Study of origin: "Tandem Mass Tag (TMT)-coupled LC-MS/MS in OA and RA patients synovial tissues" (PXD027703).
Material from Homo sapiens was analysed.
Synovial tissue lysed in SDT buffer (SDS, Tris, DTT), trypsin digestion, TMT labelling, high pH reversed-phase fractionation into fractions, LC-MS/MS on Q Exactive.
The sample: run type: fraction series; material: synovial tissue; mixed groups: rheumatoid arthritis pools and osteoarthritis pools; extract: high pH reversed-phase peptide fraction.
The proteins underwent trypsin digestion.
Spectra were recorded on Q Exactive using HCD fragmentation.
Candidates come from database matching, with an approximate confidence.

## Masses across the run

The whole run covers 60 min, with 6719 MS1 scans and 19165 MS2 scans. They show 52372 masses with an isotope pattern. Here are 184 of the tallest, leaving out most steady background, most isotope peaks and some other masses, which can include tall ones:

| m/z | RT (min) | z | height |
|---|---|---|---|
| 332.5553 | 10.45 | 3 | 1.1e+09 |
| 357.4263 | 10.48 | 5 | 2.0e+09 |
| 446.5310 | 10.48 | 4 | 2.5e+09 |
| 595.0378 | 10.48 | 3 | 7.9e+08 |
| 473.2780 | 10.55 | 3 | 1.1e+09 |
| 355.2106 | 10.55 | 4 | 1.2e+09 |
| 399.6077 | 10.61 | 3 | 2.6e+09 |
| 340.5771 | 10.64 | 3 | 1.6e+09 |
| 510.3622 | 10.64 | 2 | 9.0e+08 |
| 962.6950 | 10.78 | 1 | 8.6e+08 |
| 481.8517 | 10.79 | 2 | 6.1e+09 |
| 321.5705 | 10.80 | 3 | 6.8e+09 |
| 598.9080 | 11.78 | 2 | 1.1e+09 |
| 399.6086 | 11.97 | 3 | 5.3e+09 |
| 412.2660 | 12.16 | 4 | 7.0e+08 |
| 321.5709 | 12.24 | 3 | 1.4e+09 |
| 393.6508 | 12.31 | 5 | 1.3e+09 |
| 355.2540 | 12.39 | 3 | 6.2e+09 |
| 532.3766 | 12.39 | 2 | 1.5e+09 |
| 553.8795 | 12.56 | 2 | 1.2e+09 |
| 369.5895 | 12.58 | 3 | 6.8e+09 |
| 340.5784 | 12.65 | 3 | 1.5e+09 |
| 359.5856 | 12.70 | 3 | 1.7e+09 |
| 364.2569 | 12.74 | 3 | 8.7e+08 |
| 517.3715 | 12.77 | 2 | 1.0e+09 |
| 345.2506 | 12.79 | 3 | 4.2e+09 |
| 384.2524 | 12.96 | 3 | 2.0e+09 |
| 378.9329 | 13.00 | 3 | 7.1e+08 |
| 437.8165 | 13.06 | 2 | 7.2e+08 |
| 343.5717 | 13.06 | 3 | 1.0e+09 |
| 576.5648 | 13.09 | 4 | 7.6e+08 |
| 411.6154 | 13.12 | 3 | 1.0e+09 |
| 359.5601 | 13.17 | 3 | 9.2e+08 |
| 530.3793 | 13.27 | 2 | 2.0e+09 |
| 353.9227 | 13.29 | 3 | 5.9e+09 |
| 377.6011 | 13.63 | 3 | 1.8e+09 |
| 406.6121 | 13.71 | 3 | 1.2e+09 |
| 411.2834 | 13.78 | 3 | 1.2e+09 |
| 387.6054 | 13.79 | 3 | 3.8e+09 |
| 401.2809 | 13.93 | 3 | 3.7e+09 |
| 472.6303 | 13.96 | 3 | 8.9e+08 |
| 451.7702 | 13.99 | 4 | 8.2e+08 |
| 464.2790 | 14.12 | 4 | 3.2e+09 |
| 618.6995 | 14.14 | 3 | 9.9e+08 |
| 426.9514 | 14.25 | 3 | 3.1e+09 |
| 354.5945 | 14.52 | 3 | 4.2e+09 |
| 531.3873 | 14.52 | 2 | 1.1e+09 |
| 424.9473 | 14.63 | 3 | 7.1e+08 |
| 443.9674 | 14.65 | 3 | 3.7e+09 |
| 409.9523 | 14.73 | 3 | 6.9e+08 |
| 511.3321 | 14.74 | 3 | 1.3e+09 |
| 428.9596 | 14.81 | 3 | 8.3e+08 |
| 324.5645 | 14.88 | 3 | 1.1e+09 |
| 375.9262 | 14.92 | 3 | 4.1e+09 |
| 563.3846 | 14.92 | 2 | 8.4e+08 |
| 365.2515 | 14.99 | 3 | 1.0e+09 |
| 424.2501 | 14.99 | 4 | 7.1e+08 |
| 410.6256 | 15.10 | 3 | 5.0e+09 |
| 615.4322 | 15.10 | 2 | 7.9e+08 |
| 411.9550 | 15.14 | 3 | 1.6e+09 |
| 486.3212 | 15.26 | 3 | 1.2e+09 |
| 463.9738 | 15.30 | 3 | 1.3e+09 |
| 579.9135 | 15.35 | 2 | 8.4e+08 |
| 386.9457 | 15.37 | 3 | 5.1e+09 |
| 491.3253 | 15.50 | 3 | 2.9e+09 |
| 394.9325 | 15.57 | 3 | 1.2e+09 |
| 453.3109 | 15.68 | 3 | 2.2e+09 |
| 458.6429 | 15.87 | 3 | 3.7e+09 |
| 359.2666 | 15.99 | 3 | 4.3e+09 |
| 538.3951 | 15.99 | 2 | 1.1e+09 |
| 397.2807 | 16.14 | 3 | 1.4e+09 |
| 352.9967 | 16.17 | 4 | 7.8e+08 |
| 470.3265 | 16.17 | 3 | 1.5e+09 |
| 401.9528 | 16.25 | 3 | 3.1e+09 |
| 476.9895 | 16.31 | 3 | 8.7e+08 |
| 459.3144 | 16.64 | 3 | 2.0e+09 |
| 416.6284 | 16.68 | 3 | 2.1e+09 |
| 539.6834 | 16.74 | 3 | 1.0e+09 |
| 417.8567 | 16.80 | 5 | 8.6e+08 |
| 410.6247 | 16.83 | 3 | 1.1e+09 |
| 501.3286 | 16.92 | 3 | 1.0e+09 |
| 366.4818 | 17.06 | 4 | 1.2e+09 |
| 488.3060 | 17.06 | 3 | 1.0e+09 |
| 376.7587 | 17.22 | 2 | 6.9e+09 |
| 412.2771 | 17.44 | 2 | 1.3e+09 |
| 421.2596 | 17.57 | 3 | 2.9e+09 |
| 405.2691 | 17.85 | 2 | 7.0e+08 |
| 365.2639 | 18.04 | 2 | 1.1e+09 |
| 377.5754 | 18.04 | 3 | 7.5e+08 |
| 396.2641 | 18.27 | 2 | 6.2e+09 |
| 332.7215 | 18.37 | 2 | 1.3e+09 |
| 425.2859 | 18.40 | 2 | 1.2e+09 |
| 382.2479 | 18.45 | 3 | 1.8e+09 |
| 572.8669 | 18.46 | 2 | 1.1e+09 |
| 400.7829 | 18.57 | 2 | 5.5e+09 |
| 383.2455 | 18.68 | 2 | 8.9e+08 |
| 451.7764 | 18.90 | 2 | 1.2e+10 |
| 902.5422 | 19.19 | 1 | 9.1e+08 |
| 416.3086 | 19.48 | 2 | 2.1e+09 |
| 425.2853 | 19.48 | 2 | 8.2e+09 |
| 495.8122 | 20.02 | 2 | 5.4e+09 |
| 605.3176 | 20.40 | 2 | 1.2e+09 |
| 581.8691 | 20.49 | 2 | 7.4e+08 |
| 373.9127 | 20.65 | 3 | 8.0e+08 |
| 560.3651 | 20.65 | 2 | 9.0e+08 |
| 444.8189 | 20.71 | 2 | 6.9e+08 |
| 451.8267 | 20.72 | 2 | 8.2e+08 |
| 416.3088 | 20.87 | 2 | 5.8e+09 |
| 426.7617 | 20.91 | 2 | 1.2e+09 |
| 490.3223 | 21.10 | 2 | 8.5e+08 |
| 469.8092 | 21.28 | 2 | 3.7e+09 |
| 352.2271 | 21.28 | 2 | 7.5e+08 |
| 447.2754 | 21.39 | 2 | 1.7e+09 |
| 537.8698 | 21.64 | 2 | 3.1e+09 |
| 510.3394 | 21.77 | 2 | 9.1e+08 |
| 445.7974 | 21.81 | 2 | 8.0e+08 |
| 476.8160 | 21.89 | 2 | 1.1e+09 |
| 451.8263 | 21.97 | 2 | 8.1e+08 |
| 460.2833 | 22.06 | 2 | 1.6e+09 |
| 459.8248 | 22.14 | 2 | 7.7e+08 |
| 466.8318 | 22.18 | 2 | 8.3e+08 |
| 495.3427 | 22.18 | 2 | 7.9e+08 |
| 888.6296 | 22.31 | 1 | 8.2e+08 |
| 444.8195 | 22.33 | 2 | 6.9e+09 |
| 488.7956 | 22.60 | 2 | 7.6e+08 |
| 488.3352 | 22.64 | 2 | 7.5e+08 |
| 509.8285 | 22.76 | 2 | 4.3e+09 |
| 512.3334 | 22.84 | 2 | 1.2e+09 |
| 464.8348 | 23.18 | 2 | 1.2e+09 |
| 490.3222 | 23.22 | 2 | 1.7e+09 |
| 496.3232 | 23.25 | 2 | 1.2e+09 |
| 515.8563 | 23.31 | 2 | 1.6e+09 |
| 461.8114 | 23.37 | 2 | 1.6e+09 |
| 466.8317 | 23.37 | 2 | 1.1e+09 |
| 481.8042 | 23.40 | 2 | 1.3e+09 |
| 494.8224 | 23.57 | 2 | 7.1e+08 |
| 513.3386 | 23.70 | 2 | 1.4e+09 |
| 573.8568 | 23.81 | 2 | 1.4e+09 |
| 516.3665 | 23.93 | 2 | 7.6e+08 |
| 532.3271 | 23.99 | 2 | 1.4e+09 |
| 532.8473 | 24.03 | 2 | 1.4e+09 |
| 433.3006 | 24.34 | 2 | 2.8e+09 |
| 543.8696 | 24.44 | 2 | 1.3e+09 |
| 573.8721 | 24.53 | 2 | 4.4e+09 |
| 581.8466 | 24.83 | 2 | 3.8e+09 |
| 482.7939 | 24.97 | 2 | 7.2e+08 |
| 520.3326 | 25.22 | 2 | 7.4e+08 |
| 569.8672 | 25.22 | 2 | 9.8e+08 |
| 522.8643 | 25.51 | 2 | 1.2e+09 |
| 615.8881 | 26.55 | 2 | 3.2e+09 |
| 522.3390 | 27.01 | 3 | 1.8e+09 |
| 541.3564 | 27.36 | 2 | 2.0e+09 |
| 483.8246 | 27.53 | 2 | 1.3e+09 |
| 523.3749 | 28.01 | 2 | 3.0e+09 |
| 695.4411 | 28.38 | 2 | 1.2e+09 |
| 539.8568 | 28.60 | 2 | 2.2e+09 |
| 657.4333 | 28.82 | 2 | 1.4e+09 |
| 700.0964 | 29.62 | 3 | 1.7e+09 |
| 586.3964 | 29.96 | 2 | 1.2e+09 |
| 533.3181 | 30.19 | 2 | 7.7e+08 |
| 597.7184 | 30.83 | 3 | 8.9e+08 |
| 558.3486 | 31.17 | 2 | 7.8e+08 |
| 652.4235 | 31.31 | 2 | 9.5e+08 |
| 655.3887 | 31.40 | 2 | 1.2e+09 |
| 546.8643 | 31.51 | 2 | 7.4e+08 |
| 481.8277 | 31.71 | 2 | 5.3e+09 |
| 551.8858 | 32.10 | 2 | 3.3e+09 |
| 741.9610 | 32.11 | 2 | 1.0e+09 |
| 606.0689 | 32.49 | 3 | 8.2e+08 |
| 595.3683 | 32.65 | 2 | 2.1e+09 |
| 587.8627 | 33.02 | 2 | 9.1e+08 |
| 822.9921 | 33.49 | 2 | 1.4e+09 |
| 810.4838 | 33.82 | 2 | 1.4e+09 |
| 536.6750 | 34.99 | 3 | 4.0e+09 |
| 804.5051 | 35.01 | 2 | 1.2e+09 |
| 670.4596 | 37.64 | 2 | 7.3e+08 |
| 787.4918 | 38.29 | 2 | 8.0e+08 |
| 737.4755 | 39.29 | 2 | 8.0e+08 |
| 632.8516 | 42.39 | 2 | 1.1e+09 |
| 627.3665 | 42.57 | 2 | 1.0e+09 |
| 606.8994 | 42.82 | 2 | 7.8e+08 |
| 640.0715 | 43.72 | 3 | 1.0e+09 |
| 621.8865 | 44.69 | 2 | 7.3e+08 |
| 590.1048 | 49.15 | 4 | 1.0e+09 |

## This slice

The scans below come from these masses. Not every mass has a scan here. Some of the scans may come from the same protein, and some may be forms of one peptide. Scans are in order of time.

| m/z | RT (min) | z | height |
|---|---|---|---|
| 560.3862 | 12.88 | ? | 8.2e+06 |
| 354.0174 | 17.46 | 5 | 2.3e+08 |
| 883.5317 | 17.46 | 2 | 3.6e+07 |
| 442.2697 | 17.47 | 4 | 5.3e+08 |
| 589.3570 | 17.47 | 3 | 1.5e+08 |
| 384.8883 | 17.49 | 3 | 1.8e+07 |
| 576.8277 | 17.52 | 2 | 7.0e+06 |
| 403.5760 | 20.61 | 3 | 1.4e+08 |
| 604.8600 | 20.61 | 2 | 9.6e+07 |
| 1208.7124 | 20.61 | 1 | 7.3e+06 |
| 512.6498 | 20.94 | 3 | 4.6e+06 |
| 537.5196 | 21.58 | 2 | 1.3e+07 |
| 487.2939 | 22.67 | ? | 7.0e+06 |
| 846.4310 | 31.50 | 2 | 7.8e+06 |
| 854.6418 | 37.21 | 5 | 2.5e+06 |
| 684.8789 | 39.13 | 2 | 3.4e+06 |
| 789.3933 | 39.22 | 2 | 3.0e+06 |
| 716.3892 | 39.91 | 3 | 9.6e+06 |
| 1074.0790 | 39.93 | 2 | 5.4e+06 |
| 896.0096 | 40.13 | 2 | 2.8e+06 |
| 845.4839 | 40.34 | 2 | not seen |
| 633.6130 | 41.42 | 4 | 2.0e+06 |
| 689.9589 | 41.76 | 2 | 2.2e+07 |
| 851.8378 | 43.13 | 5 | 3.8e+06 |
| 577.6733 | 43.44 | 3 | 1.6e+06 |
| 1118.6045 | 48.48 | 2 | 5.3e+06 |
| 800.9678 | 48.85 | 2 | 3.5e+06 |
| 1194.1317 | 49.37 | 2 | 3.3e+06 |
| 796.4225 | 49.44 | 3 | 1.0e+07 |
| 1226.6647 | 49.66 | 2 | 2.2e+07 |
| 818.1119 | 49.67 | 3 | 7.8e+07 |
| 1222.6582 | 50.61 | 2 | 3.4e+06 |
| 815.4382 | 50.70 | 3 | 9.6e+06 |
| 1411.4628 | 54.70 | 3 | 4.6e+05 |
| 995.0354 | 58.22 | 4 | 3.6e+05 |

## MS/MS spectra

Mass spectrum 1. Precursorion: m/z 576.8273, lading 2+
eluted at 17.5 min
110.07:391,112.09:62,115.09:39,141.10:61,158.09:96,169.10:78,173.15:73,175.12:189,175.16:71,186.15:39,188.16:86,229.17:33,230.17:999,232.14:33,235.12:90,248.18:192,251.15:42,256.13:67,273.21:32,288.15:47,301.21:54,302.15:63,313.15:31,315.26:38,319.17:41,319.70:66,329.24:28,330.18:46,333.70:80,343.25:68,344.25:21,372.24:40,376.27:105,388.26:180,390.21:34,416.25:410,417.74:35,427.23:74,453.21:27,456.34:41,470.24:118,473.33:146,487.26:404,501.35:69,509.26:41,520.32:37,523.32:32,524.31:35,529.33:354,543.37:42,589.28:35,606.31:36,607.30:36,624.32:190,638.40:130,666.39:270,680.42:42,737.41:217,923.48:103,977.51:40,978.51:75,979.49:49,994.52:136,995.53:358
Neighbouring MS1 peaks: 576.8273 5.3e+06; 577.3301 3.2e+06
Peptide: (+229.16)-WIHPASGR
Match confidence: 99%
From: GTP:AMP phosphotransferase AK3, mitochondrial (AK3, Q9UIJ7)
Fragment annotation: 175.12 [y1]; 232.14 [y2]; 319.17 [y3]; 390.21 [y4]; 487.26 [y5]; 624.32 [y6]; 737.41 [y7]; 416.25 [b1]; 529.33 [b2]; 666.39 [b3]; 417.74 [b5++]; 158.09 [y1-NH3]; 302.15 [y3-NH3]; 470.24 [y5-NH3]; 606.31 [y6-H2O]; 607.30 [y6-NH3]; 388.26 [a1]; 638.40 [a3]; 141.10 [internal-PA-CO]; 169.10 [internal-PA]; 235.12 [internal-HP]; 251.15 [internal-IH]; 256.13 [internal-PAS]; 313.15 [internal-PASG]; 110.07 [immonium H]; 112.09 [immonium R-NH3]; 230.17 [whole tag]

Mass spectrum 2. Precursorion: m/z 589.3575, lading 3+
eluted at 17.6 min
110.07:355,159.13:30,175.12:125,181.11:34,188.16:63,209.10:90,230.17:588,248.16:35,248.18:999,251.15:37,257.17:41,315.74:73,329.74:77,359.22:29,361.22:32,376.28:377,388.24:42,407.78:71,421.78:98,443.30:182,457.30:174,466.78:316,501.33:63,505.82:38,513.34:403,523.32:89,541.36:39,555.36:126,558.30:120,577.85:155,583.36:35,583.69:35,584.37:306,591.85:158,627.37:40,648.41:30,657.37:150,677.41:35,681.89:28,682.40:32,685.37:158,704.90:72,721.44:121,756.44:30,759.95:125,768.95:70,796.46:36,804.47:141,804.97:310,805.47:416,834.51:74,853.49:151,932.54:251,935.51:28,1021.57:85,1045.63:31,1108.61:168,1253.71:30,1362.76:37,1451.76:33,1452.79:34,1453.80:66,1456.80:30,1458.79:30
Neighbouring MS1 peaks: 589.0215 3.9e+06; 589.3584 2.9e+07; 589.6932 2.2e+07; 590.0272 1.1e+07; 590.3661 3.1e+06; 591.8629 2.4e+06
Peptide: (+229.16)-AK(+229.16)PSAPVVSGPAAR
Match confidence: 90%
From: Tyrosine-protein phosphatase non-receptor type substrate 1 (SIRPA, P78324) (or a close relative)
Fragment annotation: 175.12 [y1]; 558.30 [y6]; 657.37 [y7]; 756.44 [y8]; 853.49 [y9]; 1108.61 [y12]; 329.74 [b2++]; 421.78 [b4++]; 457.30 [b5++]; 505.82 [b6++]; 555.36 [b7++]; 648.41 [b9++]; 583.36 [precursor-H2O+++]; 583.69 [precursor-NH3+++]; 230.17 [whole tag]

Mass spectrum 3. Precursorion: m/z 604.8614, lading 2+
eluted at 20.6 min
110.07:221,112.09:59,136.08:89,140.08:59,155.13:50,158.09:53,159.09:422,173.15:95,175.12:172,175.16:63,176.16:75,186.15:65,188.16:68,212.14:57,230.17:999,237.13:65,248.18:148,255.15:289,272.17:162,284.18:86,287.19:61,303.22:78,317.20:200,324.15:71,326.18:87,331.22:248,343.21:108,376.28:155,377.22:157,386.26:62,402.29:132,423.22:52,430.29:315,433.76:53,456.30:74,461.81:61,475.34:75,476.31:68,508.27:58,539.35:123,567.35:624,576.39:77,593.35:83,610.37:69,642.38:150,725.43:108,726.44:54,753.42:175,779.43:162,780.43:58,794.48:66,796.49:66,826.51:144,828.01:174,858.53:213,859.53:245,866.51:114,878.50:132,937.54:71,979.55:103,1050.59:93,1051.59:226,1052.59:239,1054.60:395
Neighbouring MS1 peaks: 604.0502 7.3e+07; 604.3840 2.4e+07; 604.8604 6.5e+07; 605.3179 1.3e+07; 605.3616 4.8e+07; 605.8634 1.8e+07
Peptide: (+229.16)-TVHWIAPR
Match confidence: 99%
From: Fibronectin (FN1, P02751)
Fragment annotation: 175.12 [y1]; 272.17 [y2]; 343.21 [y3]; 456.30 [y4]; 642.38 [y5]; 779.43 [y6]; 878.50 [y7]; 331.22 [b1]; 430.29 [b2]; 567.35 [b3]; 753.42 [b4]; 377.22 [b4++]; 866.51 [b5]; 433.76 [b5++]; 937.54 [b6]; 158.09 [y1-NH3]; 255.15 [y2-NH3]; 326.18 [y3-NH3]; 303.22 [a1]; 402.29 [a2]; 539.35 [a3]; 725.43 [a4]; 237.13 [internal-VH]; 324.15 [internal-HW]; 423.22 [internal-VHW]; 508.27 [internal-HWIA]; 110.07 [immonium H]; 112.09 [immonium R-NH3]; 159.09 [immonium W]; 230.17 [whole tag]

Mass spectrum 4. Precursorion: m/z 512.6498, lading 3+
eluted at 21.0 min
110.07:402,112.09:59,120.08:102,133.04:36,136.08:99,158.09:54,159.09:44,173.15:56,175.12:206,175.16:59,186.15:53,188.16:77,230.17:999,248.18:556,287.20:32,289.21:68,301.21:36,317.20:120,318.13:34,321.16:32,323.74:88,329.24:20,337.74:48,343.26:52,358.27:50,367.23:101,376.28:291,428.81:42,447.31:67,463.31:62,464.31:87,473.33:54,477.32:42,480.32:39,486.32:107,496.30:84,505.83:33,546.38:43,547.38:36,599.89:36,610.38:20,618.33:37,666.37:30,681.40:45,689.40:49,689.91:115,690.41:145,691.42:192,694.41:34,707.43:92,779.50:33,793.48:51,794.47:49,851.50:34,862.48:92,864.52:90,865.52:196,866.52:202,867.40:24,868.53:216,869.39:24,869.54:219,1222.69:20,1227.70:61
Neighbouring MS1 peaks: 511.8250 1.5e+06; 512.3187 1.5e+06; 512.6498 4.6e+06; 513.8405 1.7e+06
Peptide: (+229.16)-SK(+229.16)PISINYR
Match confidence: 65%
Competing matches: none of these (35%)
From: Fibronectin (FN1, P02751), if the peptide is right
Fragment annotation: 175.12 [y1]; 862.48 [y7]; 610.38 [y8++]; 317.20 [b1]; 337.74 [b2++]; 486.32 [b5++]; 599.89 [b7++]; 158.09 [y1-NH3]; 321.16 [y2-NH3]; 477.32 [b5-H2O++]; 289.21 [a1]; 112.09 [immonium R-NH3]; 136.08 [immonium Y]; 230.17 [whole tag]

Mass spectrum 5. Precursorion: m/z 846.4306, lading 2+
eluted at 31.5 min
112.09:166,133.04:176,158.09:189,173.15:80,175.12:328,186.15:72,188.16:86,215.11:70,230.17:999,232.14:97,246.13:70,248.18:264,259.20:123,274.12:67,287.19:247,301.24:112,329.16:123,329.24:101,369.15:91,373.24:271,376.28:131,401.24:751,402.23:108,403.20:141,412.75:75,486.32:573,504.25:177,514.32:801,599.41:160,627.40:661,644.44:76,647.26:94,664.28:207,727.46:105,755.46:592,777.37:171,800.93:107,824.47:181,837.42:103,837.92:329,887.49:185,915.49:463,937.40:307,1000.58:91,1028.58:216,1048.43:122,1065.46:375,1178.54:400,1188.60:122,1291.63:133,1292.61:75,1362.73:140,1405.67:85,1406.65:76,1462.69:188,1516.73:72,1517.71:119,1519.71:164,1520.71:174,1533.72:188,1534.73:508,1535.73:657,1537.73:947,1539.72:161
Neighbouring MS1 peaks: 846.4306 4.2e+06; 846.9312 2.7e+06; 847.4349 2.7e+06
Peptide: (+229.16)-GNLLQC(+57.02)IC(+57.02)TGNGR
Match confidence: 99%
From: Fibronectin (FN1, P02751)
Fragment annotation: 175.12 [y1]; 232.14 [y2]; 403.20 [y4]; 504.25 [y5]; 664.28 [y6]; 777.37 [y7]; 937.40 [y8]; 1065.46 [y9]; 1178.54 [y10]; 1291.63 [y11]; 1405.67 [y12]; 287.19 [b1]; 401.24 [b2]; 514.32 [b3]; 627.40 [b4]; 755.46 [b5]; 915.49 [b6]; 1028.58 [b7]; 1188.60 [b8]; 158.09 [y1-NH3]; 215.11 [y2-NH3]; 329.16 [y3-NH3]; 647.26 [y6-NH3]; 1048.43 [y9-NH3]; 259.20 [a1]; 373.24 [a2]; 486.32 [a3]; 599.41 [a4]; 727.46 [a5]; 887.49 [a6]; 1000.58 [a7]; 837.42 [precursor-H2O++]; 837.92 [precursor-NH3++]; 246.13 [internal-C(+57.02)I-CO]; 274.12 [internal-C(+57.02)I]; 112.09 [immonium R-NH3]; 133.04 [immonium C(cam)]; 230.17 [whole tag]

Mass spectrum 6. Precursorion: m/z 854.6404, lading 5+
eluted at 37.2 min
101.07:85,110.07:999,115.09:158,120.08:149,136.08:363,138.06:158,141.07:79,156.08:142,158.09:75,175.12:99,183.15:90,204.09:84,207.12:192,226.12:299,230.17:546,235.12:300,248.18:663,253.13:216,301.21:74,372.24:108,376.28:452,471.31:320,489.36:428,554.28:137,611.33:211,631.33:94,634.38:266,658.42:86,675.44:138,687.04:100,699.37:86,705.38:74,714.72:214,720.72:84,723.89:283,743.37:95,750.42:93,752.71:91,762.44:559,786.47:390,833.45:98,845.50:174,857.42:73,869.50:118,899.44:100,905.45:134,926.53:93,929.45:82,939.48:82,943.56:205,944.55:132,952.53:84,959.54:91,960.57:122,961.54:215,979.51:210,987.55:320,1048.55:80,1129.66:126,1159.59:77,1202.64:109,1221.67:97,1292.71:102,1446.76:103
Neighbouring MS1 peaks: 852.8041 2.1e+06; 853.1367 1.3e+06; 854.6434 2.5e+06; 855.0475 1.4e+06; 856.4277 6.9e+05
Peptide: (+229.16)-AAVYQPQPHPQPPPYGHC(+57.02)VTDSGVVYSVGM(+15.99)QWLK(+229.16) picked at isotope +1
Match confidence: 75%
Competing matches: none of these (25%)
From: Fibronectin (FN1, P02751), if the peptide is right
Fragment annotation: 376.28 [y1]; 489.36 [y2]; 675.44 [y3]; 301.21 [b1]; 372.24 [b2]; 471.31 [b3]; 634.38 [b4]; 762.44 [b5]; 987.55 [b7]; 1221.67 [b9]; 611.33 [b9++]; 1446.76 [b11]; 723.89 [b11++]; 979.51 [b16++]; 857.42 [b21+++]; 905.45 [b23+++]; 658.42 [y3-NH3]; 786.47 [y4-NH3]; 943.56 [y6-CH4SO]; 1129.66 [y8-CH4SO]; 207.12 [internal-PH-CO]; 226.12 [internal-QP]; 235.12 [internal-PH]; 101.07 [immonium Q]; 110.07 [immonium H]; 136.08 [immonium Y]; 230.17 [whole tag]

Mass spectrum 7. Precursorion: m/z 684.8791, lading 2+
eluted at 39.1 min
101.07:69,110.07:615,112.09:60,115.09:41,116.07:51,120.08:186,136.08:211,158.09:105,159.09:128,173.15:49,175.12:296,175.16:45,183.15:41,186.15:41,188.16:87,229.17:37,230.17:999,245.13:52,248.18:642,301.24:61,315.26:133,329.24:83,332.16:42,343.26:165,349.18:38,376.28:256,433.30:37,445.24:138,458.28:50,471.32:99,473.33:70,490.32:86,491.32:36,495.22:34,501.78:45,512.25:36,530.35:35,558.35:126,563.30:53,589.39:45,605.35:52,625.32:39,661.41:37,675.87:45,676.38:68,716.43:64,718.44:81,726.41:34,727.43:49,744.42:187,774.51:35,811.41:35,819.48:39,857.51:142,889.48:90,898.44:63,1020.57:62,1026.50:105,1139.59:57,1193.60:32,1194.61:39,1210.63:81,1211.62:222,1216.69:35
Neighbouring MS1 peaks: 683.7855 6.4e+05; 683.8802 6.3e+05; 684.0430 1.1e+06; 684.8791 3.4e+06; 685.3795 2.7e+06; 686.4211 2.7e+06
Peptide: (+229.16)-LQSWLYSSR
Match confidence: 99%
From: NADH dehydrogenase [ubiquinone] 1 alpha subcomplex subunit 10, mitochondrial (NDUFA10, O95299)
Fragment annotation: 175.12 [y1]; 349.18 [y3]; 512.25 [y4]; 625.32 [y5]; 811.41 [y6]; 898.44 [y7]; 1026.50 [y8]; 343.26 [b1]; 471.32 [b2]; 558.35 [b3]; 744.42 [b4]; 857.51 [b5]; 1020.57 [b6]; 158.09 [y1-NH3]; 245.13 [y2-NH3]; 332.16 [y3-NH3]; 495.22 [y4-NH3]; 726.41 [b4-H2O]; 315.26 [a1]; 530.35 [a3]; 716.43 [a4]; 675.87 [precursor-H2O++]; 101.07 [immonium Q]; 112.09 [immonium R-NH3]; 136.08 [immonium Y]; 159.09 [immonium W]; 230.17 [whole tag]

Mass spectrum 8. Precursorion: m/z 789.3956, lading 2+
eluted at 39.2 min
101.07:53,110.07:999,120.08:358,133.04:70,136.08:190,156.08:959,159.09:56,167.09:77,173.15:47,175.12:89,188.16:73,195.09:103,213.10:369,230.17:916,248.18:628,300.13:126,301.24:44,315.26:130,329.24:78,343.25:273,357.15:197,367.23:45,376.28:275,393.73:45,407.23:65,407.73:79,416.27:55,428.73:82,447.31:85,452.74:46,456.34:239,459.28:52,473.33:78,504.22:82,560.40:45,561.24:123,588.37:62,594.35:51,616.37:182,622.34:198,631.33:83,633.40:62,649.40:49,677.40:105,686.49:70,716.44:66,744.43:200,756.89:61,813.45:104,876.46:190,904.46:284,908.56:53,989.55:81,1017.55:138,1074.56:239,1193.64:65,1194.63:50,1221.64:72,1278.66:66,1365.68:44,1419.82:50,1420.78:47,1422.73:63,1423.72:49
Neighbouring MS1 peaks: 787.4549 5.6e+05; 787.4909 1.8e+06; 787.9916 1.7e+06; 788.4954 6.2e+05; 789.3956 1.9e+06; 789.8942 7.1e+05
Peptide: (+229.16)-LLC(+57.02)QC(+57.02)LGFGSGH
Match confidence: 99%
From: Fibronectin (FN1, P02751)
Fragment annotation: 156.08 [y1]; 213.10 [y2]; 300.13 [y3]; 357.15 [y4]; 504.22 [y5]; 561.24 [y6]; 343.25 [b1]; 456.34 [b2]; 616.37 [b3]; 744.43 [b4]; 904.46 [b5]; 1017.55 [b6]; 1074.56 [b7]; 1221.64 [b8]; 1278.66 [b9]; 1365.68 [b10]; 195.09 [y2-H2O]; 315.26 [a1]; 588.37 [a3]; 716.44 [a4]; 876.46 [a5]; 989.55 [a6]; 1193.64 [a8]; 101.07 [immonium Q]; 110.07 [immonium H]; 120.08 [immonium F]; 133.04 [immonium C(cam)]; 230.17 [whole tag]

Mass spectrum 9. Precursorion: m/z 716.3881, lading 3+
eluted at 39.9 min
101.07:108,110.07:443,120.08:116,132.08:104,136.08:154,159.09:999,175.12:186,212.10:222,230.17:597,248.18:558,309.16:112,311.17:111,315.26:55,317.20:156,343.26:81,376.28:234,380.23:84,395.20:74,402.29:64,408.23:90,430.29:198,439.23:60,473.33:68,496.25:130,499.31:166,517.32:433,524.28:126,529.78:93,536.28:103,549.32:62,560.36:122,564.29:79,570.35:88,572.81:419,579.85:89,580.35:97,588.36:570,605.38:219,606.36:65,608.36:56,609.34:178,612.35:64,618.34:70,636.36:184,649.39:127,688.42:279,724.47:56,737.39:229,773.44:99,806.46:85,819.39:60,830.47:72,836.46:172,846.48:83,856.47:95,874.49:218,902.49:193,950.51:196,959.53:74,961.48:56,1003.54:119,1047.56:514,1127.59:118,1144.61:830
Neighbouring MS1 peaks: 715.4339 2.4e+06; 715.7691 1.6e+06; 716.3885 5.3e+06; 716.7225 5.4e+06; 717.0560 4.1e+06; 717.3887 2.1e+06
Peptide: (+229.16)-SLSAQWTPPNVQLTGYR
Match confidence: 99%
From: Fibronectin (FN1, P02751)
Fragment annotation: 175.12 [y1]; 395.20 [y3]; 496.25 [y4]; 609.34 [y5]; 737.39 [y6]; 836.46 [y7]; 950.51 [y8]; 1047.56 [y9]; 524.28 [y9++]; 1144.61 [y10]; 572.81 [y10++]; 317.20 [b1]; 430.29 [b2]; 517.32 [b3]; 588.36 [b4]; 902.49 [b6]; 1003.54 [b7]; 1127.59 [y10-NH3]; 499.31 [b3-H2O]; 570.35 [b4-H2O]; 402.29 [a2]; 560.36 [a4]; 212.10 [internal-PN]; 309.16 [internal-PPN]; 311.17 [internal-PNV]; 408.23 [internal-PPNV]; 439.23 [internal-PNVQ]; 536.28 [internal-PPNVQ]; 101.07 [immonium Q]; 136.08 [immonium Y]; 159.09 [immonium W]; 230.17 [whole tag]

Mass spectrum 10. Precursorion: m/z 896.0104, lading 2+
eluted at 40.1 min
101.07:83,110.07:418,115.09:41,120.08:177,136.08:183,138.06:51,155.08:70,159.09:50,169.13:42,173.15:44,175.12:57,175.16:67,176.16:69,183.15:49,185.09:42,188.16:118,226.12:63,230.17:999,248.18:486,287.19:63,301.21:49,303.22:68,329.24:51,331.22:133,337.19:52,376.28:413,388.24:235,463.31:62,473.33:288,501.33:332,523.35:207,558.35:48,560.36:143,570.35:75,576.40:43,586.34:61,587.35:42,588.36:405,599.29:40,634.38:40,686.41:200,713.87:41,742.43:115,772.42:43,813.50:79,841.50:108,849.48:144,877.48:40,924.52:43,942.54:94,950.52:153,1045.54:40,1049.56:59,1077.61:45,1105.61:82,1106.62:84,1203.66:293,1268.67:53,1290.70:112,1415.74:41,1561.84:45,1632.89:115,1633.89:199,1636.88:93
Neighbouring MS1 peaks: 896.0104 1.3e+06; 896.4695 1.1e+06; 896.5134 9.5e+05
Peptide: (+229.16)-TGLSPGVTYYFK(+229.16)
Match confidence: 99%
From: Fibronectin (FN1, P02751)
Fragment annotation: 376.28 [y1]; 523.35 [y2]; 686.41 [y3]; 849.48 [y4]; 950.52 [y5]; 1106.62 [y7]; 1203.66 [y8]; 1290.70 [y9]; 331.22 [b1]; 388.24 [b2]; 501.33 [b3]; 588.36 [b4]; 742.43 [b6]; 841.50 [b7]; 942.54 [b8]; 1105.61 [b9]; 1268.67 [b10]; 1415.74 [b11]; 570.35 [b4-H2O]; 303.22 [a1]; 473.33 [a3]; 560.36 [a4]; 813.50 [a7]; 155.08 [internal-PG]; 185.09 [internal-SP]; 120.08 [immonium F]; 136.08 [immonium Y]; 230.17 [whole tag]

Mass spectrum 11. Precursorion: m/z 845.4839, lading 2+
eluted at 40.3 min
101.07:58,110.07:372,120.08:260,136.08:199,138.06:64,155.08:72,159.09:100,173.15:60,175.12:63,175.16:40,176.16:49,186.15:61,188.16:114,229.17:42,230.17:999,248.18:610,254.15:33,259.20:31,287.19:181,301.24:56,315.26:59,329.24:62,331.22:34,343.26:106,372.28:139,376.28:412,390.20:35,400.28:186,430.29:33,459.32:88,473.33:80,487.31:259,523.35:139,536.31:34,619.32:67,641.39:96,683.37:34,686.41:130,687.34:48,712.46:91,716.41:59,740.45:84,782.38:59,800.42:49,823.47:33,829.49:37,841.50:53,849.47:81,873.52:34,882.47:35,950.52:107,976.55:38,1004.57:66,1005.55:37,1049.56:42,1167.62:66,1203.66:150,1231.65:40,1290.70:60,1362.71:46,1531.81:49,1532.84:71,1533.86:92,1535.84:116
Compared with scan 10, the neutral mass is about 101.05 Da lighter. Shared peaks include that scan's y1, y2, y3, y4, y5, y8 and y9. Moved by the same mass: that scan's b2 to 287.19 (b1 here), b3 to 400.28 (b2 here), b4 to 487.31 (b3 here), b6 to 641.39 (b5 here), b7 to 740.45 (b6 here).
Peptide: (+229.16)-GLSPGVTYYFK(+229.16)
Match confidence: 99%
From: Fibronectin (FN1, P02751)
Fragment annotation: 376.28 [y1]; 523.35 [y2]; 686.41 [y3]; 849.47 [y4]; 950.52 [y5]; 1203.66 [y8]; 1290.70 [y9]; 287.19 [b1]; 400.28 [b2]; 487.31 [b3]; 641.39 [b5]; 740.45 [b6]; 841.50 [b7]; 1004.57 [b8]; 1167.62 [b9]; 259.20 [a1]; 372.28 [a2]; 459.32 [a3]; 712.46 [a6]; 254.15 [internal-PGV]; 120.08 [immonium F]; 136.08 [immonium Y]; 230.17 [whole tag]

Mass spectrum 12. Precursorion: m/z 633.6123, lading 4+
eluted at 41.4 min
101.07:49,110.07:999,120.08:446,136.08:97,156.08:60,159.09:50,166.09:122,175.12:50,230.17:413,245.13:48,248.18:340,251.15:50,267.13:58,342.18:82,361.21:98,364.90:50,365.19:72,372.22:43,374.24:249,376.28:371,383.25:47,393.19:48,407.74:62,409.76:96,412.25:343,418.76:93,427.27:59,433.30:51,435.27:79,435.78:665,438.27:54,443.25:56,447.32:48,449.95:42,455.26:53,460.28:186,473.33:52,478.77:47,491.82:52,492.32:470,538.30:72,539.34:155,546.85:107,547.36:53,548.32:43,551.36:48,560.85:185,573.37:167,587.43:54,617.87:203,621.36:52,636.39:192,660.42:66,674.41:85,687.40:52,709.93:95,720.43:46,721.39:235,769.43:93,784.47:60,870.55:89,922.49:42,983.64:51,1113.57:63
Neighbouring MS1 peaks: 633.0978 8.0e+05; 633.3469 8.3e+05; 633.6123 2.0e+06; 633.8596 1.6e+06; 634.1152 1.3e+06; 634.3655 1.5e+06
Peptide: (+229.16)-K(+229.16)PADLHNLAPGTHPPFLTF
Match confidence: 99%
From: Chloride intracellular channel protein 5 (CLIC5, Q9NZA1)
Fragment annotation: 166.09 [y1]; 267.13 [y2]; 721.39 [y6]; 1113.57 [y10]; 587.43 [b1]; 870.55 [b4]; 435.78 [b4++]; 983.64 [b5]; 492.32 [b5++]; 560.85 [b6++]; 374.24 [b6+++]; 617.87 [b7++]; 412.25 [b7+++]; 674.41 [b8++]; 449.95 [b8+++]; 709.93 [b9++]; 245.13 [internal-PF]; 251.15 [internal-LH]; 342.18 [internal-PPF]; 365.19 [internal-LHN]; 393.19 [internal-PGTH]; 455.26 [internal-PPFL]; 110.07 [immonium H]; 120.08 [immonium F]; 230.17 [whole tag]

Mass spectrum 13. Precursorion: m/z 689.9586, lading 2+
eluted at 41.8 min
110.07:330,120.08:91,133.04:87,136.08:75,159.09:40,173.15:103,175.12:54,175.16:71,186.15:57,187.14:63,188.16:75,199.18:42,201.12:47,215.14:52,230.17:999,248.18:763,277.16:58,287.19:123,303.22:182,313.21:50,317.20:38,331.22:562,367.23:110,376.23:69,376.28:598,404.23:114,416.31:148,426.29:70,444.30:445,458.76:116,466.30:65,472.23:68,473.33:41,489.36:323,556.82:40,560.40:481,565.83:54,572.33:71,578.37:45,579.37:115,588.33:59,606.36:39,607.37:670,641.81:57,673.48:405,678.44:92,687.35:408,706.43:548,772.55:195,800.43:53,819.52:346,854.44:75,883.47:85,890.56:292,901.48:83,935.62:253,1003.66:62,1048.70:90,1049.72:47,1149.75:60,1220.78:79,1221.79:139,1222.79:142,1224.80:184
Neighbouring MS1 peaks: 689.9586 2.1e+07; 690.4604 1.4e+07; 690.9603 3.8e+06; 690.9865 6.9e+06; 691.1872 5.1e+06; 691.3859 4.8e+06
Peptide: (+229.16)-TIYVIALK(+229.16)
Match confidence: 99%
From: Fibronectin (FN1, P02751)
Fragment annotation: 376.28 [y1]; 489.36 [y2]; 560.40 [y3]; 673.48 [y4]; 772.55 [y5]; 935.62 [y6]; 1048.70 [y7]; 331.22 [b1]; 444.30 [b2]; 607.37 [b3]; 706.43 [b4]; 819.52 [b5]; 890.56 [b6]; 426.29 [b2-H2O]; 303.22 [a1]; 416.31 [a2]; 579.37 [a3]; 678.44 [a4]; 277.16 [internal-IY]; 136.08 [immonium Y]; 230.17 [whole tag]

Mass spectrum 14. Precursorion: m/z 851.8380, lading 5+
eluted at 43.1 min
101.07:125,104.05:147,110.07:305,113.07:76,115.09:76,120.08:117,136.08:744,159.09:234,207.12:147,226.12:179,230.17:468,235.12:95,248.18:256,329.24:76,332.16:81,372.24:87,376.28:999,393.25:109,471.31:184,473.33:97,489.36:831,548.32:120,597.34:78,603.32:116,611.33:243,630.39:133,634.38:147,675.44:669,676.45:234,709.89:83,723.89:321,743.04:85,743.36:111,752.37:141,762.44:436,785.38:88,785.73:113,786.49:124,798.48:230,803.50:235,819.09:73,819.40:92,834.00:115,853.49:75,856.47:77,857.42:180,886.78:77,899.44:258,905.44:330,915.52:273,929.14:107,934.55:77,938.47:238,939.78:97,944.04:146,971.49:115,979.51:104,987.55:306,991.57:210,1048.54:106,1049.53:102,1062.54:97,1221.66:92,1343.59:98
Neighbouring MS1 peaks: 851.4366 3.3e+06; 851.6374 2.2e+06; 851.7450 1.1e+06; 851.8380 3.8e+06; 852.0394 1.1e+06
Peptide: (+229.16)-AAVYQPQPHPQPPPYGHC(+57.02)VTDSGVVYSVGMQWLK(+229.16) picked at isotope +3
Match confidence: 99%
From: Fibronectin (FN1, P02751)
Fragment annotation: 376.28 [y1]; 489.36 [y2]; 675.44 [y3]; 803.50 [y4]; 934.55 [y5]; 991.57 [y6]; 372.24 [b2]; 471.31 [b3]; 634.38 [b4]; 762.44 [b5]; 987.55 [b7]; 1221.66 [b9]; 611.33 [b9++]; 723.89 [b11++]; 979.51 [b16++]; 752.37 [b18+++]; 857.42 [b21+++]; 905.44 [b23+++]; 938.47 [b24+++]; 971.49 [b25+++]; 207.12 [internal-PH-CO]; 226.12 [internal-QP]; 235.12 [internal-PH]; 101.07 [immonium Q]; 104.05 [immonium M]; 110.07 [immonium H]; 136.08 [immonium Y]; 159.09 [immonium W]; 230.17 [whole tag]

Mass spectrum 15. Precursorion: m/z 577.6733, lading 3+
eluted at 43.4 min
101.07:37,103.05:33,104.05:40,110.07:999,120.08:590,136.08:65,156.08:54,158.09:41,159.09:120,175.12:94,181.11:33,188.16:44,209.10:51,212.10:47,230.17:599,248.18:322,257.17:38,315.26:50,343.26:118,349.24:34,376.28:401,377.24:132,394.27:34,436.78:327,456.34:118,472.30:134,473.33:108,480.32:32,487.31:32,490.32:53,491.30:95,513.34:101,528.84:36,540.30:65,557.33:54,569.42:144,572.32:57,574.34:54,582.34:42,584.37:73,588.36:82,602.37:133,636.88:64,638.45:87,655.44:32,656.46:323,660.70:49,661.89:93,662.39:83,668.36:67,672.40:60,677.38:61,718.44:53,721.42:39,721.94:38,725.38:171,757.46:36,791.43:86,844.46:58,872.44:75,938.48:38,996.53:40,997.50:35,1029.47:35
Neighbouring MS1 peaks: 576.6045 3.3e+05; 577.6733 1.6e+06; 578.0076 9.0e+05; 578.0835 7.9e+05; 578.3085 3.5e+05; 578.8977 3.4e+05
Peptide: (+229.16)-ILLSHFNWDK(+229.16)
Match confidence: 99%
From: E3 ubiquitin-protein ligase ARIH1 (ARIH1, Q9Y4X5)
Fragment annotation: 376.28 [y1]; 491.30 [y2]; 677.38 [y3]; 791.43 [y4]; 343.26 [b1]; 456.34 [b2]; 569.42 [b3]; 656.46 [b4]; 638.45 [b4-H2O]; 315.26 [a1]; 110.07 [immonium H]; 120.08 [immonium F]; 159.09 [immonium W]; 230.17 [whole tag]

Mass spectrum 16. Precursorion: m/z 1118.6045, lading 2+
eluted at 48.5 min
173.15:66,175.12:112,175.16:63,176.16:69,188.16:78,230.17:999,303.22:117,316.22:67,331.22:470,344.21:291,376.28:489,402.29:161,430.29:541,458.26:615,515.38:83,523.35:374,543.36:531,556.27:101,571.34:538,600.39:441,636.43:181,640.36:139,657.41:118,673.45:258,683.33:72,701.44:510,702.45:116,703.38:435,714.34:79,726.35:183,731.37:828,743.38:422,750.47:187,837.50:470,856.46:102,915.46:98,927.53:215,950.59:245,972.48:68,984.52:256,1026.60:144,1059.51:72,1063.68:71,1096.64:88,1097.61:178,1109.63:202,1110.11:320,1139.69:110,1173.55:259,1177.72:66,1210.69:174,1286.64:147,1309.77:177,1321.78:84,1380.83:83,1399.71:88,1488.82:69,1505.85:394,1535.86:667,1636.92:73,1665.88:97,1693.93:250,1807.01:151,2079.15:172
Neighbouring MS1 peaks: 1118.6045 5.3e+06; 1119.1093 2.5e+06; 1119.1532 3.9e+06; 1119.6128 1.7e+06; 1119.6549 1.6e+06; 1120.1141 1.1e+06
Peptide: (+229.16)-NNLC(+57.02)PSGSNIISNLFK(+229.16)
Match confidence: 90%
From: CD81 antigen (CD81, P60033)
Fragment annotation: 376.28 [y1]; 523.35 [y2]; 636.43 [y3]; 750.47 [y4]; 837.50 [y5]; 950.59 [y6]; 1063.68 [y7]; 1177.72 [y8]; 1321.78 [y10]; 1505.85 [y12]; 1665.88 [y13]; 344.21 [b1]; 458.26 [b2]; 571.34 [b3]; 731.37 [b4]; 915.46 [b6]; 972.48 [b7]; 1059.51 [b8]; 1173.55 [b9]; 1286.64 [b10]; 1399.71 [b11]; 1488.82 [y12-NH3]; 714.34 [b4-NH3]; 316.22 [a1]; 703.38 [a4]; 556.27 [internal-PSGSNI]; 230.17 [whole tag]

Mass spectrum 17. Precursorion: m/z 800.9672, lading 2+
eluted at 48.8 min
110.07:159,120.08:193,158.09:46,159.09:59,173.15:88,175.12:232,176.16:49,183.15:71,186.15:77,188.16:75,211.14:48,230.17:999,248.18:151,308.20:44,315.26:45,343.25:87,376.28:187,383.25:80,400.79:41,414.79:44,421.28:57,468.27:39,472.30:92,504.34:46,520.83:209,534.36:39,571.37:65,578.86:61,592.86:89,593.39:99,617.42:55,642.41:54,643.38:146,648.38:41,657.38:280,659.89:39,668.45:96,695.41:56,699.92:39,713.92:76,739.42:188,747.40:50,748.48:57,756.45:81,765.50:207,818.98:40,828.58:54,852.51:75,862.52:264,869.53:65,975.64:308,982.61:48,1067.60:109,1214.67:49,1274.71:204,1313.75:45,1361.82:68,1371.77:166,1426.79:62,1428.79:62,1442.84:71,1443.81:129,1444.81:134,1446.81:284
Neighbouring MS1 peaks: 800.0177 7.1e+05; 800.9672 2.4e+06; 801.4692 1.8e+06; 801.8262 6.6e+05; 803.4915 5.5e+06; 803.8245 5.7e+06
Peptide: (+229.16)-PPSIDLTNFLVR
Match confidence: 99%
From: Fibronectin (FN1, P02751)
Fragment annotation: 175.12 [y1]; 648.38 [y5]; 862.52 [y7]; 1274.71 [y11]; 739.42 [b5]; 852.51 [b6]; 1067.60 [b8]; 1214.67 [b9]; 158.09 [y1-NH3]; 120.08 [immonium F]; 230.17 [whole tag]

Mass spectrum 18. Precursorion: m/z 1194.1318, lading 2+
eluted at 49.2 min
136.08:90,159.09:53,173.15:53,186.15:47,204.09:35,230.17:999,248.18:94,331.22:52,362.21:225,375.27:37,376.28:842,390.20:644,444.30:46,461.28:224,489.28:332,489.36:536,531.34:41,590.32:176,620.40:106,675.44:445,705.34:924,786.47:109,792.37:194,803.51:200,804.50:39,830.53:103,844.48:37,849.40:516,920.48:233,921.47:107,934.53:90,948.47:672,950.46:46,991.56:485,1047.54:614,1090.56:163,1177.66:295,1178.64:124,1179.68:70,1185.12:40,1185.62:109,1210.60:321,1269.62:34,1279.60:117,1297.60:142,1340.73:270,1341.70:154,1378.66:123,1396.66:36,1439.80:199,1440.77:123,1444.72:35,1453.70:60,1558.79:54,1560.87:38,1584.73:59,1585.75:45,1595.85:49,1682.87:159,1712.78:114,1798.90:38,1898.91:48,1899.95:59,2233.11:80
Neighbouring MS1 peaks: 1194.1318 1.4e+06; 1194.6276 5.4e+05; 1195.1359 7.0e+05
Peptide: (+229.16)-C(+57.02)VTDSGVVYSVGMQWLK(+229.16)
Match confidence: 99%
From: Fibronectin (FN1, P02751)
Fragment annotation: 376.28 [y1]; 489.36 [y2]; 675.44 [y3]; 803.51 [y4]; 934.53 [y5]; 991.56 [y6]; 1177.66 [y8]; 1340.73 [y9]; 1439.80 [y10]; 390.20 [b1]; 590.32 [b3]; 705.34 [b4]; 792.37 [b5]; 849.40 [b6]; 948.47 [b7]; 1047.54 [b8]; 1210.60 [b9]; 1453.70 [b12]; 1898.91 [b15]; 786.47 [y4-NH3]; 1279.60 [b10-H2O]; 362.21 [a1]; 461.28 [a2]; 920.48 [a7]; 1185.12 [precursor-H2O++]; 1185.62 [precursor-NH3++]; 136.08 [immonium Y]; 159.09 [immonium W]; 230.17 [whole tag]

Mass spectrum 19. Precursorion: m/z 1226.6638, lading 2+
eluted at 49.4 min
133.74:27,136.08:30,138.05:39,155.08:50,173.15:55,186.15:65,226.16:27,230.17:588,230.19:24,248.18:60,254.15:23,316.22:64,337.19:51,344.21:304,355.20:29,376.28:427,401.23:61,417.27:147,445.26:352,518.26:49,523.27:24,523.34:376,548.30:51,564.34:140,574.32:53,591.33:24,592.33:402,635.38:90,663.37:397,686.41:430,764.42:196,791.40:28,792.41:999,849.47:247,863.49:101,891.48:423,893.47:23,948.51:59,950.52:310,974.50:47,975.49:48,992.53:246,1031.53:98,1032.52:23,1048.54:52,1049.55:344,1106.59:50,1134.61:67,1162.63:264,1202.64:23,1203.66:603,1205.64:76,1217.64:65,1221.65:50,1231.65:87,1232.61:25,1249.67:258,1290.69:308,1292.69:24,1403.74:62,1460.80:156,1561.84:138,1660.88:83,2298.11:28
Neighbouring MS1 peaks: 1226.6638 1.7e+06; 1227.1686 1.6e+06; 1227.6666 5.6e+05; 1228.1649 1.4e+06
Against scan 10, this peptide measures about 661.31 Da heavier. The peaks in common include that scan's y1, y2, y3, y4, y5, y8 and y9. Moved by the same mass: scan 10's b1 to 992.53 (b7 here), b2 to 1049.55 (b8 here), b3 to 1162.63 (b9 here), b4 to 1249.67 (b10 here), b6 to 1403.74 (b12 here).
Peptide: (+229.16)-NTFAEVTGLSPGVTYYFK(+229.16)
Match confidence: 99%
From: Fibronectin (FN1, P02751)
Fragment annotation: 376.28 [y1]; 523.34 [y2]; 686.41 [y3]; 849.47 [y4]; 950.52 [y5]; 1203.66 [y8]; 1290.69 [y9]; 1460.80 [y11]; 1561.84 [y12]; 344.21 [b1]; 445.26 [b2]; 592.33 [b3]; 663.37 [b4]; 792.41 [b5]; 891.48 [b6]; 992.53 [b7]; 1049.55 [b8]; 1162.63 [b9]; 1249.67 [b10]; 1403.74 [b12]; 574.32 [b3-H2O]; 975.49 [b7-NH3]; 1031.53 [b8-H2O]; 1032.52 [b8-NH3]; 1231.65 [b10-H2O]; 316.22 [a1]; 417.27 [a2]; 564.34 [a3]; 635.38 [a4]; 764.42 [a5]; 863.49 [a6]; 155.08 [internal-PG]; 254.15 [internal-PGV]; 355.20 [internal-GLSP]; 518.26 [internal-PGVTY]; 136.08 [immonium Y]; 230.17 [whole tag]

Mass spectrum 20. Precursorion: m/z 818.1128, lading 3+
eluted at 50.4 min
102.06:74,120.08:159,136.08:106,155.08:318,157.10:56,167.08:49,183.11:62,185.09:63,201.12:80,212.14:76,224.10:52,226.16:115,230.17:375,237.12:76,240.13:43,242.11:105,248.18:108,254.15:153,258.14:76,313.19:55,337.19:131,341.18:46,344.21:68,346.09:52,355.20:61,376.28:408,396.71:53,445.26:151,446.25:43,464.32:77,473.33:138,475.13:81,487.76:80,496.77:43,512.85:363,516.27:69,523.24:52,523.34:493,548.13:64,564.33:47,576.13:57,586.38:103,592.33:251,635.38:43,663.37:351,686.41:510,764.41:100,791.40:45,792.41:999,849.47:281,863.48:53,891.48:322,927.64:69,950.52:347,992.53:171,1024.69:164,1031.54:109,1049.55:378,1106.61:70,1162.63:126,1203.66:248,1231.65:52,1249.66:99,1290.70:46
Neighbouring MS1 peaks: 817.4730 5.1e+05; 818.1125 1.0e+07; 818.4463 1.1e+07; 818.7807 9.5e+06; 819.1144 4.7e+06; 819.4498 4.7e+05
Same neutral mass as scan 19, at another charge. The peaks in common include that scan's b10, y1, y2, y3, y4, y5, y8 and y9.
Peptide: (+229.16)-NTFAEVTGLSPGVTYYFK(+229.16)
Match confidence: 99%
From: Fibronectin (FN1, P02751)
Fragment annotation: 376.28 [y1]; 523.34 [y2]; 686.41 [y3]; 849.47 [y4]; 950.52 [y5]; 1106.61 [y7]; 1203.66 [y8]; 1290.70 [y9]; 344.21 [b1]; 445.26 [b2]; 592.33 [b3]; 663.37 [b4]; 792.41 [b5]; 891.48 [b6]; 992.53 [b7]; 1049.55 [b8]; 1162.63 [b9]; 1249.66 [b10]; 1031.54 [b8-H2O]; 1231.65 [b10-H2O]; 564.33 [a3]; 635.38 [a4]; 764.41 [a5]; 863.48 [a6]; 155.08 [internal-PG]; 157.10 [internal-GV]; 167.08 [internal-SP-H2O]; 183.11 [internal-VT-H2O]; 185.09 [internal-SP]; 201.12 [internal-VT]; 224.10 [internal-SPG-H2O]; 240.13 [internal-VTG-H2O]; 242.11 [internal-SPG]; 254.15 [internal-PGV]; 258.14 [internal-VTG]; 341.18 [internal-SPGV]; 355.20 [internal-GLSP]; 102.06 [immonium E]; 120.08 [immonium F]; 136.08 [immonium Y]; 230.17 [whole tag]

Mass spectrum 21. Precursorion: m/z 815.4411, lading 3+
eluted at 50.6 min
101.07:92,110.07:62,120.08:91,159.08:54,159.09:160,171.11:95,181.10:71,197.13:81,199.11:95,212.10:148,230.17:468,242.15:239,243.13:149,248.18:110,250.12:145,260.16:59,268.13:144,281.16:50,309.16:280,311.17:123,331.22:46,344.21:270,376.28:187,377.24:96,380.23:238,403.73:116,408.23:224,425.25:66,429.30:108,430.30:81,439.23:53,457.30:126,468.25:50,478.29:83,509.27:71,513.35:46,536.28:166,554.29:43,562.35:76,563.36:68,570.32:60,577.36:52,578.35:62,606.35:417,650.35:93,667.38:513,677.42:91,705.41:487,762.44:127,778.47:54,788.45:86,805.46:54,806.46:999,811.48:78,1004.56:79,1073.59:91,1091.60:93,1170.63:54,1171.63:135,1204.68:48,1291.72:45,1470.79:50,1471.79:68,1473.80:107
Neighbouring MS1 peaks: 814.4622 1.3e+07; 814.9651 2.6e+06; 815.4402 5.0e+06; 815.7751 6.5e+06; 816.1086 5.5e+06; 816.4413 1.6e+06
Peptide: (+229.16)-FTQVTPTSLSAQWTPPNVQL
Match confidence: 99%
From: Fibronectin (FN1, P02751)
Fragment annotation: 260.16 [y2]; 570.32 [y5]; 667.38 [y6]; 377.24 [b1]; 478.29 [b2]; 606.35 [b3]; 705.41 [b4]; 806.46 [b5]; 1004.56 [b7]; 1091.60 [b8]; 1204.68 [b9]; 1291.72 [b10]; 242.15 [y2-H2O]; 243.13 [y2-NH3]; 650.35 [y6-NH3]; 788.45 [b5-H2O]; 1073.59 [b8-H2O]; 578.35 [a3]; 677.42 [a4]; 778.47 [a5]; 159.08 [internal-SA]; 171.11 [internal-TP-CO]; 181.10 [internal-TP-H2O]; 199.11 [internal-TP]; 212.10 [internal-PN]; 309.16 [internal-PPN]; 311.17 [internal-PNV]; 408.23 [internal-PPNV]; 439.23 [internal-PNVQ]; 536.28 [internal-PPNVQ]; 101.07 [immonium Q]; 120.08 [immonium F]; 159.09 [immonium W]; 230.17 [whole tag]

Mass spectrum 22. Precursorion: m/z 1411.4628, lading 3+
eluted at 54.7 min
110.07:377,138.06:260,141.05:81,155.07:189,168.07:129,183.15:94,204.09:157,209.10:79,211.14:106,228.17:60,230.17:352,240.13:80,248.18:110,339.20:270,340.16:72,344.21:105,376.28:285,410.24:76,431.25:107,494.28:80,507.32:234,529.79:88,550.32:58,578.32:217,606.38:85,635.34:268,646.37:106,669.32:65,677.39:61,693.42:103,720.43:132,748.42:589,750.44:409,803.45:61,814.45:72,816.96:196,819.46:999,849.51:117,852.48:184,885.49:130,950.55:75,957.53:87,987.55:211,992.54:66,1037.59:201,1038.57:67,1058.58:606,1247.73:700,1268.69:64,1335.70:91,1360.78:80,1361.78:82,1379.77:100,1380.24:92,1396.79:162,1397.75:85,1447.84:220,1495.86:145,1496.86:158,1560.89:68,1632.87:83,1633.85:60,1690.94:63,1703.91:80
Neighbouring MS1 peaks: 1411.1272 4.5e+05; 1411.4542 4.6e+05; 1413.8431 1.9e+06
Peptide: (+229.16)-NSFGLAPAAPLQVHAPLSPNQTVEISLPLSTVGSVMK(+229.16) picked at isotope +3
Match confidence: 90%
Competing matches: (+229.16)-NSFGLAPAAPLQVHAPLSPN(+0.98)QTVEISLPLSTVGSVMK(+229.16) picked at isotope +2 (5%)
The extra dalton could be deamidation or an isotope peak.
From: AP-1 complex subunit beta-1 (AP1B1, Q10567)
Fragment annotation (first sequence): 376.28 [y1]; 507.32 [y2]; 606.38 [y3]; 693.42 [y4]; 750.44 [y5]; 849.51 [y6]; 950.55 [y7]; 1037.59 [y8]; 1247.73 [y10]; 1447.84 [y12]; 344.21 [b1]; 431.25 [b2]; 578.32 [b3]; 635.34 [b4]; 748.42 [b5]; 819.46 [b6]; 987.55 [b8]; 1058.58 [b9]; 1396.79 [b12]; 1495.86 [b13]; 816.96 [b14++]; 852.48 [b15++]; 1690.94 [b31++]; 1379.77 [b12-NH3]; 992.54 [b18-NH3++]; 550.32 [a3]; 720.43 [a5]; 183.15 [internal-PL-CO]; 209.10 [internal-HA]; 211.14 [internal-PL]; 240.13 [internal-APA]; 339.20 [internal-PLQ]; 340.16 [internal-PNQ]; 646.37 [internal-PLQVHA]; 669.32 [internal-PNQTVE]; 110.07 [immonium H]; 230.17 [whole tag]; 1496.86 [b13 isotope]

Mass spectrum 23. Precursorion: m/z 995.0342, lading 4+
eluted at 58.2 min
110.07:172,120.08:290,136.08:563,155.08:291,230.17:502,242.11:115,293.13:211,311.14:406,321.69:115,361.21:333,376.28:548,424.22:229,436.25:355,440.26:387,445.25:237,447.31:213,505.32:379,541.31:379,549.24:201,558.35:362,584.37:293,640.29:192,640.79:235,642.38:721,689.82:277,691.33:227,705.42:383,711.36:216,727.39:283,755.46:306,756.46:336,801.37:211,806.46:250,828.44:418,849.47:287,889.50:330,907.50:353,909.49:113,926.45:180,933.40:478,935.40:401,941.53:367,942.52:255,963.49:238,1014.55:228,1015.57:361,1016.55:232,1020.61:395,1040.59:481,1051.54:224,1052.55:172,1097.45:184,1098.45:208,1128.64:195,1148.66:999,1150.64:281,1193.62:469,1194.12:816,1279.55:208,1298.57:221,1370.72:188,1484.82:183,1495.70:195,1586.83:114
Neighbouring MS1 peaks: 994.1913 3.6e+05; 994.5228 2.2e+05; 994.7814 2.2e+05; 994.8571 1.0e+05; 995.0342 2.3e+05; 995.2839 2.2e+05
Peptide: (+229.16)-ATGVFTTLQPGSSIPPYNTEVTETTIVITWTPAPR picked at isotope +2
Match confidence: 85%
Competing matches: none of these (15%)
From: Fibronectin (FN1, P02751)
Fragment annotation: 440.26 [y4]; 541.31 [y5]; 727.39 [y6]; 828.44 [y7]; 941.53 [y8]; 1040.59 [y9]; 1484.82 [y13]; 1193.62 [y21++]; 558.35 [b4]; 705.42 [b5]; 806.46 [b6]; 907.50 [b7]; 1020.61 [b8]; 1148.66 [b9]; 889.50 [b7-H2O]; 242.11 [internal-PGS]; 120.08 [immonium F]; 136.08 [immonium Y]; 230.17 [whole tag]; 1194.12 [y21++ isotope]

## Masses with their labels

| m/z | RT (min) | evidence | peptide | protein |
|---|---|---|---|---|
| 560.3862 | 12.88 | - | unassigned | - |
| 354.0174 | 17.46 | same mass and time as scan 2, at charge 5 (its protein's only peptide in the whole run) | (+229.16)-AK(+229.16)PSAPVVSGPAAR | SIRPA (or a close relative) (rests on one peptide) |
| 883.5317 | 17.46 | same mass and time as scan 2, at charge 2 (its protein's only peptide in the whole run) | (+229.16)-AK(+229.16)PSAPVVSGPAAR | SIRPA (or a close relative) (rests on one peptide) |
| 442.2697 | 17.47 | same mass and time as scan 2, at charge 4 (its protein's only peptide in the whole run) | (+229.16)-AK(+229.16)PSAPVVSGPAAR | SIRPA (or a close relative) (rests on one peptide) |
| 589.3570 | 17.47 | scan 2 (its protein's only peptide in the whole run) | (+229.16)-AK(+229.16)PSAPVVSGPAAR | SIRPA (or a close relative) (rests on one peptide) |
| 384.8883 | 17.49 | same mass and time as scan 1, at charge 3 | (+229.16)-WIHPASGR | AK3 |
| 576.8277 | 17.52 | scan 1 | (+229.16)-WIHPASGR | AK3 |
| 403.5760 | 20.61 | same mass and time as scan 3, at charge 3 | (+229.16)-TVHWIAPR | FN1 |
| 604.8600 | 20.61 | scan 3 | (+229.16)-TVHWIAPR | FN1 |
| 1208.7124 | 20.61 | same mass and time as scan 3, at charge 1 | (+229.16)-TVHWIAPR | FN1 |
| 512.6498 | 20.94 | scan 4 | (+229.16)-SK(+229.16)PISINYR (uncertain) | FN1, if the peptide is right |
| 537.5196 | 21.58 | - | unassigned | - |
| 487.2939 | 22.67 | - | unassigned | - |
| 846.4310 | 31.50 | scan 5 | (+229.16)-GNLLQC(+57.02)IC(+57.02)TGNGR | FN1 |
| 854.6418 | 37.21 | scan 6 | (+229.16)-AAVYQPQPHPQPPPYGHC(+57.02)VTDSGVVYSVGM(+15.99)QWLK(+229.16) picked at isotope +1 (uncertain) | FN1, if the peptide is right |
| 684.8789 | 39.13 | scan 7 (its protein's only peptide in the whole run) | (+229.16)-LQSWLYSSR | NDUFA10 (rests on one peptide) |
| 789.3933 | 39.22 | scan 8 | (+229.16)-LLC(+57.02)QC(+57.02)LGFGSGH | FN1 |
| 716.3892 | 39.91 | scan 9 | (+229.16)-SLSAQWTPPNVQLTGYR | FN1 |
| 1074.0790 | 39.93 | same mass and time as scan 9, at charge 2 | (+229.16)-SLSAQWTPPNVQLTGYR | FN1 |
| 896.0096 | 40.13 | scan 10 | (+229.16)-TGLSPGVTYYFK(+229.16) | FN1 |
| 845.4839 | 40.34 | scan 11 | (+229.16)-GLSPGVTYYFK(+229.16) | FN1 |
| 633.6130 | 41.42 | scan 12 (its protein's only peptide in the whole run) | (+229.16)-K(+229.16)PADLHNLAPGTHPPFLTF | CLIC5 (rests on one peptide) |
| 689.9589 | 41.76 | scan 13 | (+229.16)-TIYVIALK(+229.16) | FN1 |
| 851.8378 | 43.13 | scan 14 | (+229.16)-AAVYQPQPHPQPPPYGHC(+57.02)VTDSGVVYSVGMQWLK(+229.16) picked at isotope +3 | FN1 |
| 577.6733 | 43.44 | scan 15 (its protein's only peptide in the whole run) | (+229.16)-ILLSHFNWDK(+229.16) | ARIH1 (rests on one peptide) |
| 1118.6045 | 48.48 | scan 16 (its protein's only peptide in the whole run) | (+229.16)-NNLC(+57.02)PSGSNIISNLFK(+229.16) | CD81 (rests on one peptide) |
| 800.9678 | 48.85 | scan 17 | (+229.16)-PPSIDLTNFLVR | FN1 |
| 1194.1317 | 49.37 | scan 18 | (+229.16)-C(+57.02)VTDSGVVYSVGMQWLK(+229.16) | FN1 |
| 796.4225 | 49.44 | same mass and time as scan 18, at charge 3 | (+229.16)-C(+57.02)VTDSGVVYSVGMQWLK(+229.16) | FN1 |
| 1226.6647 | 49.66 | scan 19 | (+229.16)-NTFAEVTGLSPGVTYYFK(+229.16) | FN1 |
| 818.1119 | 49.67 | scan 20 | (+229.16)-NTFAEVTGLSPGVTYYFK(+229.16) | FN1 |
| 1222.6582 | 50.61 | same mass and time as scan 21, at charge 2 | (+229.16)-FTQVTPTSLSAQWTPPNVQL | FN1 |
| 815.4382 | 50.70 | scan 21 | (+229.16)-FTQVTPTSLSAQWTPPNVQL | FN1 |
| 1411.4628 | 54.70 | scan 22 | (+229.16)-NSFGLAPAAPLQVHAPLSPNQTVEISLPLSTVGSVMK(+229.16) picked at isotope +3 | AP1B1 |
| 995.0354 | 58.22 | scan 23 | (+229.16)-ATGVFTTLQPGSSIPPYNTEVTETTIVITWTPAPR picked at isotope +2 | FN1 |

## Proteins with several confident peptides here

- Scans 3, 5, 8, 9, 10, 11, 13, 14, 17, 18, 19, 20, 21 and 23: 13 peptides of Fibronectin (FN1, P02751). These scans cover residues 253-265, 291-324, 959-976, 1078-1112, 1381-1392, 1466-1473, 1821-1844, 2061-2068 and 2322-2333 of its 2477 residues. Scans 4 and 6 may belong here too.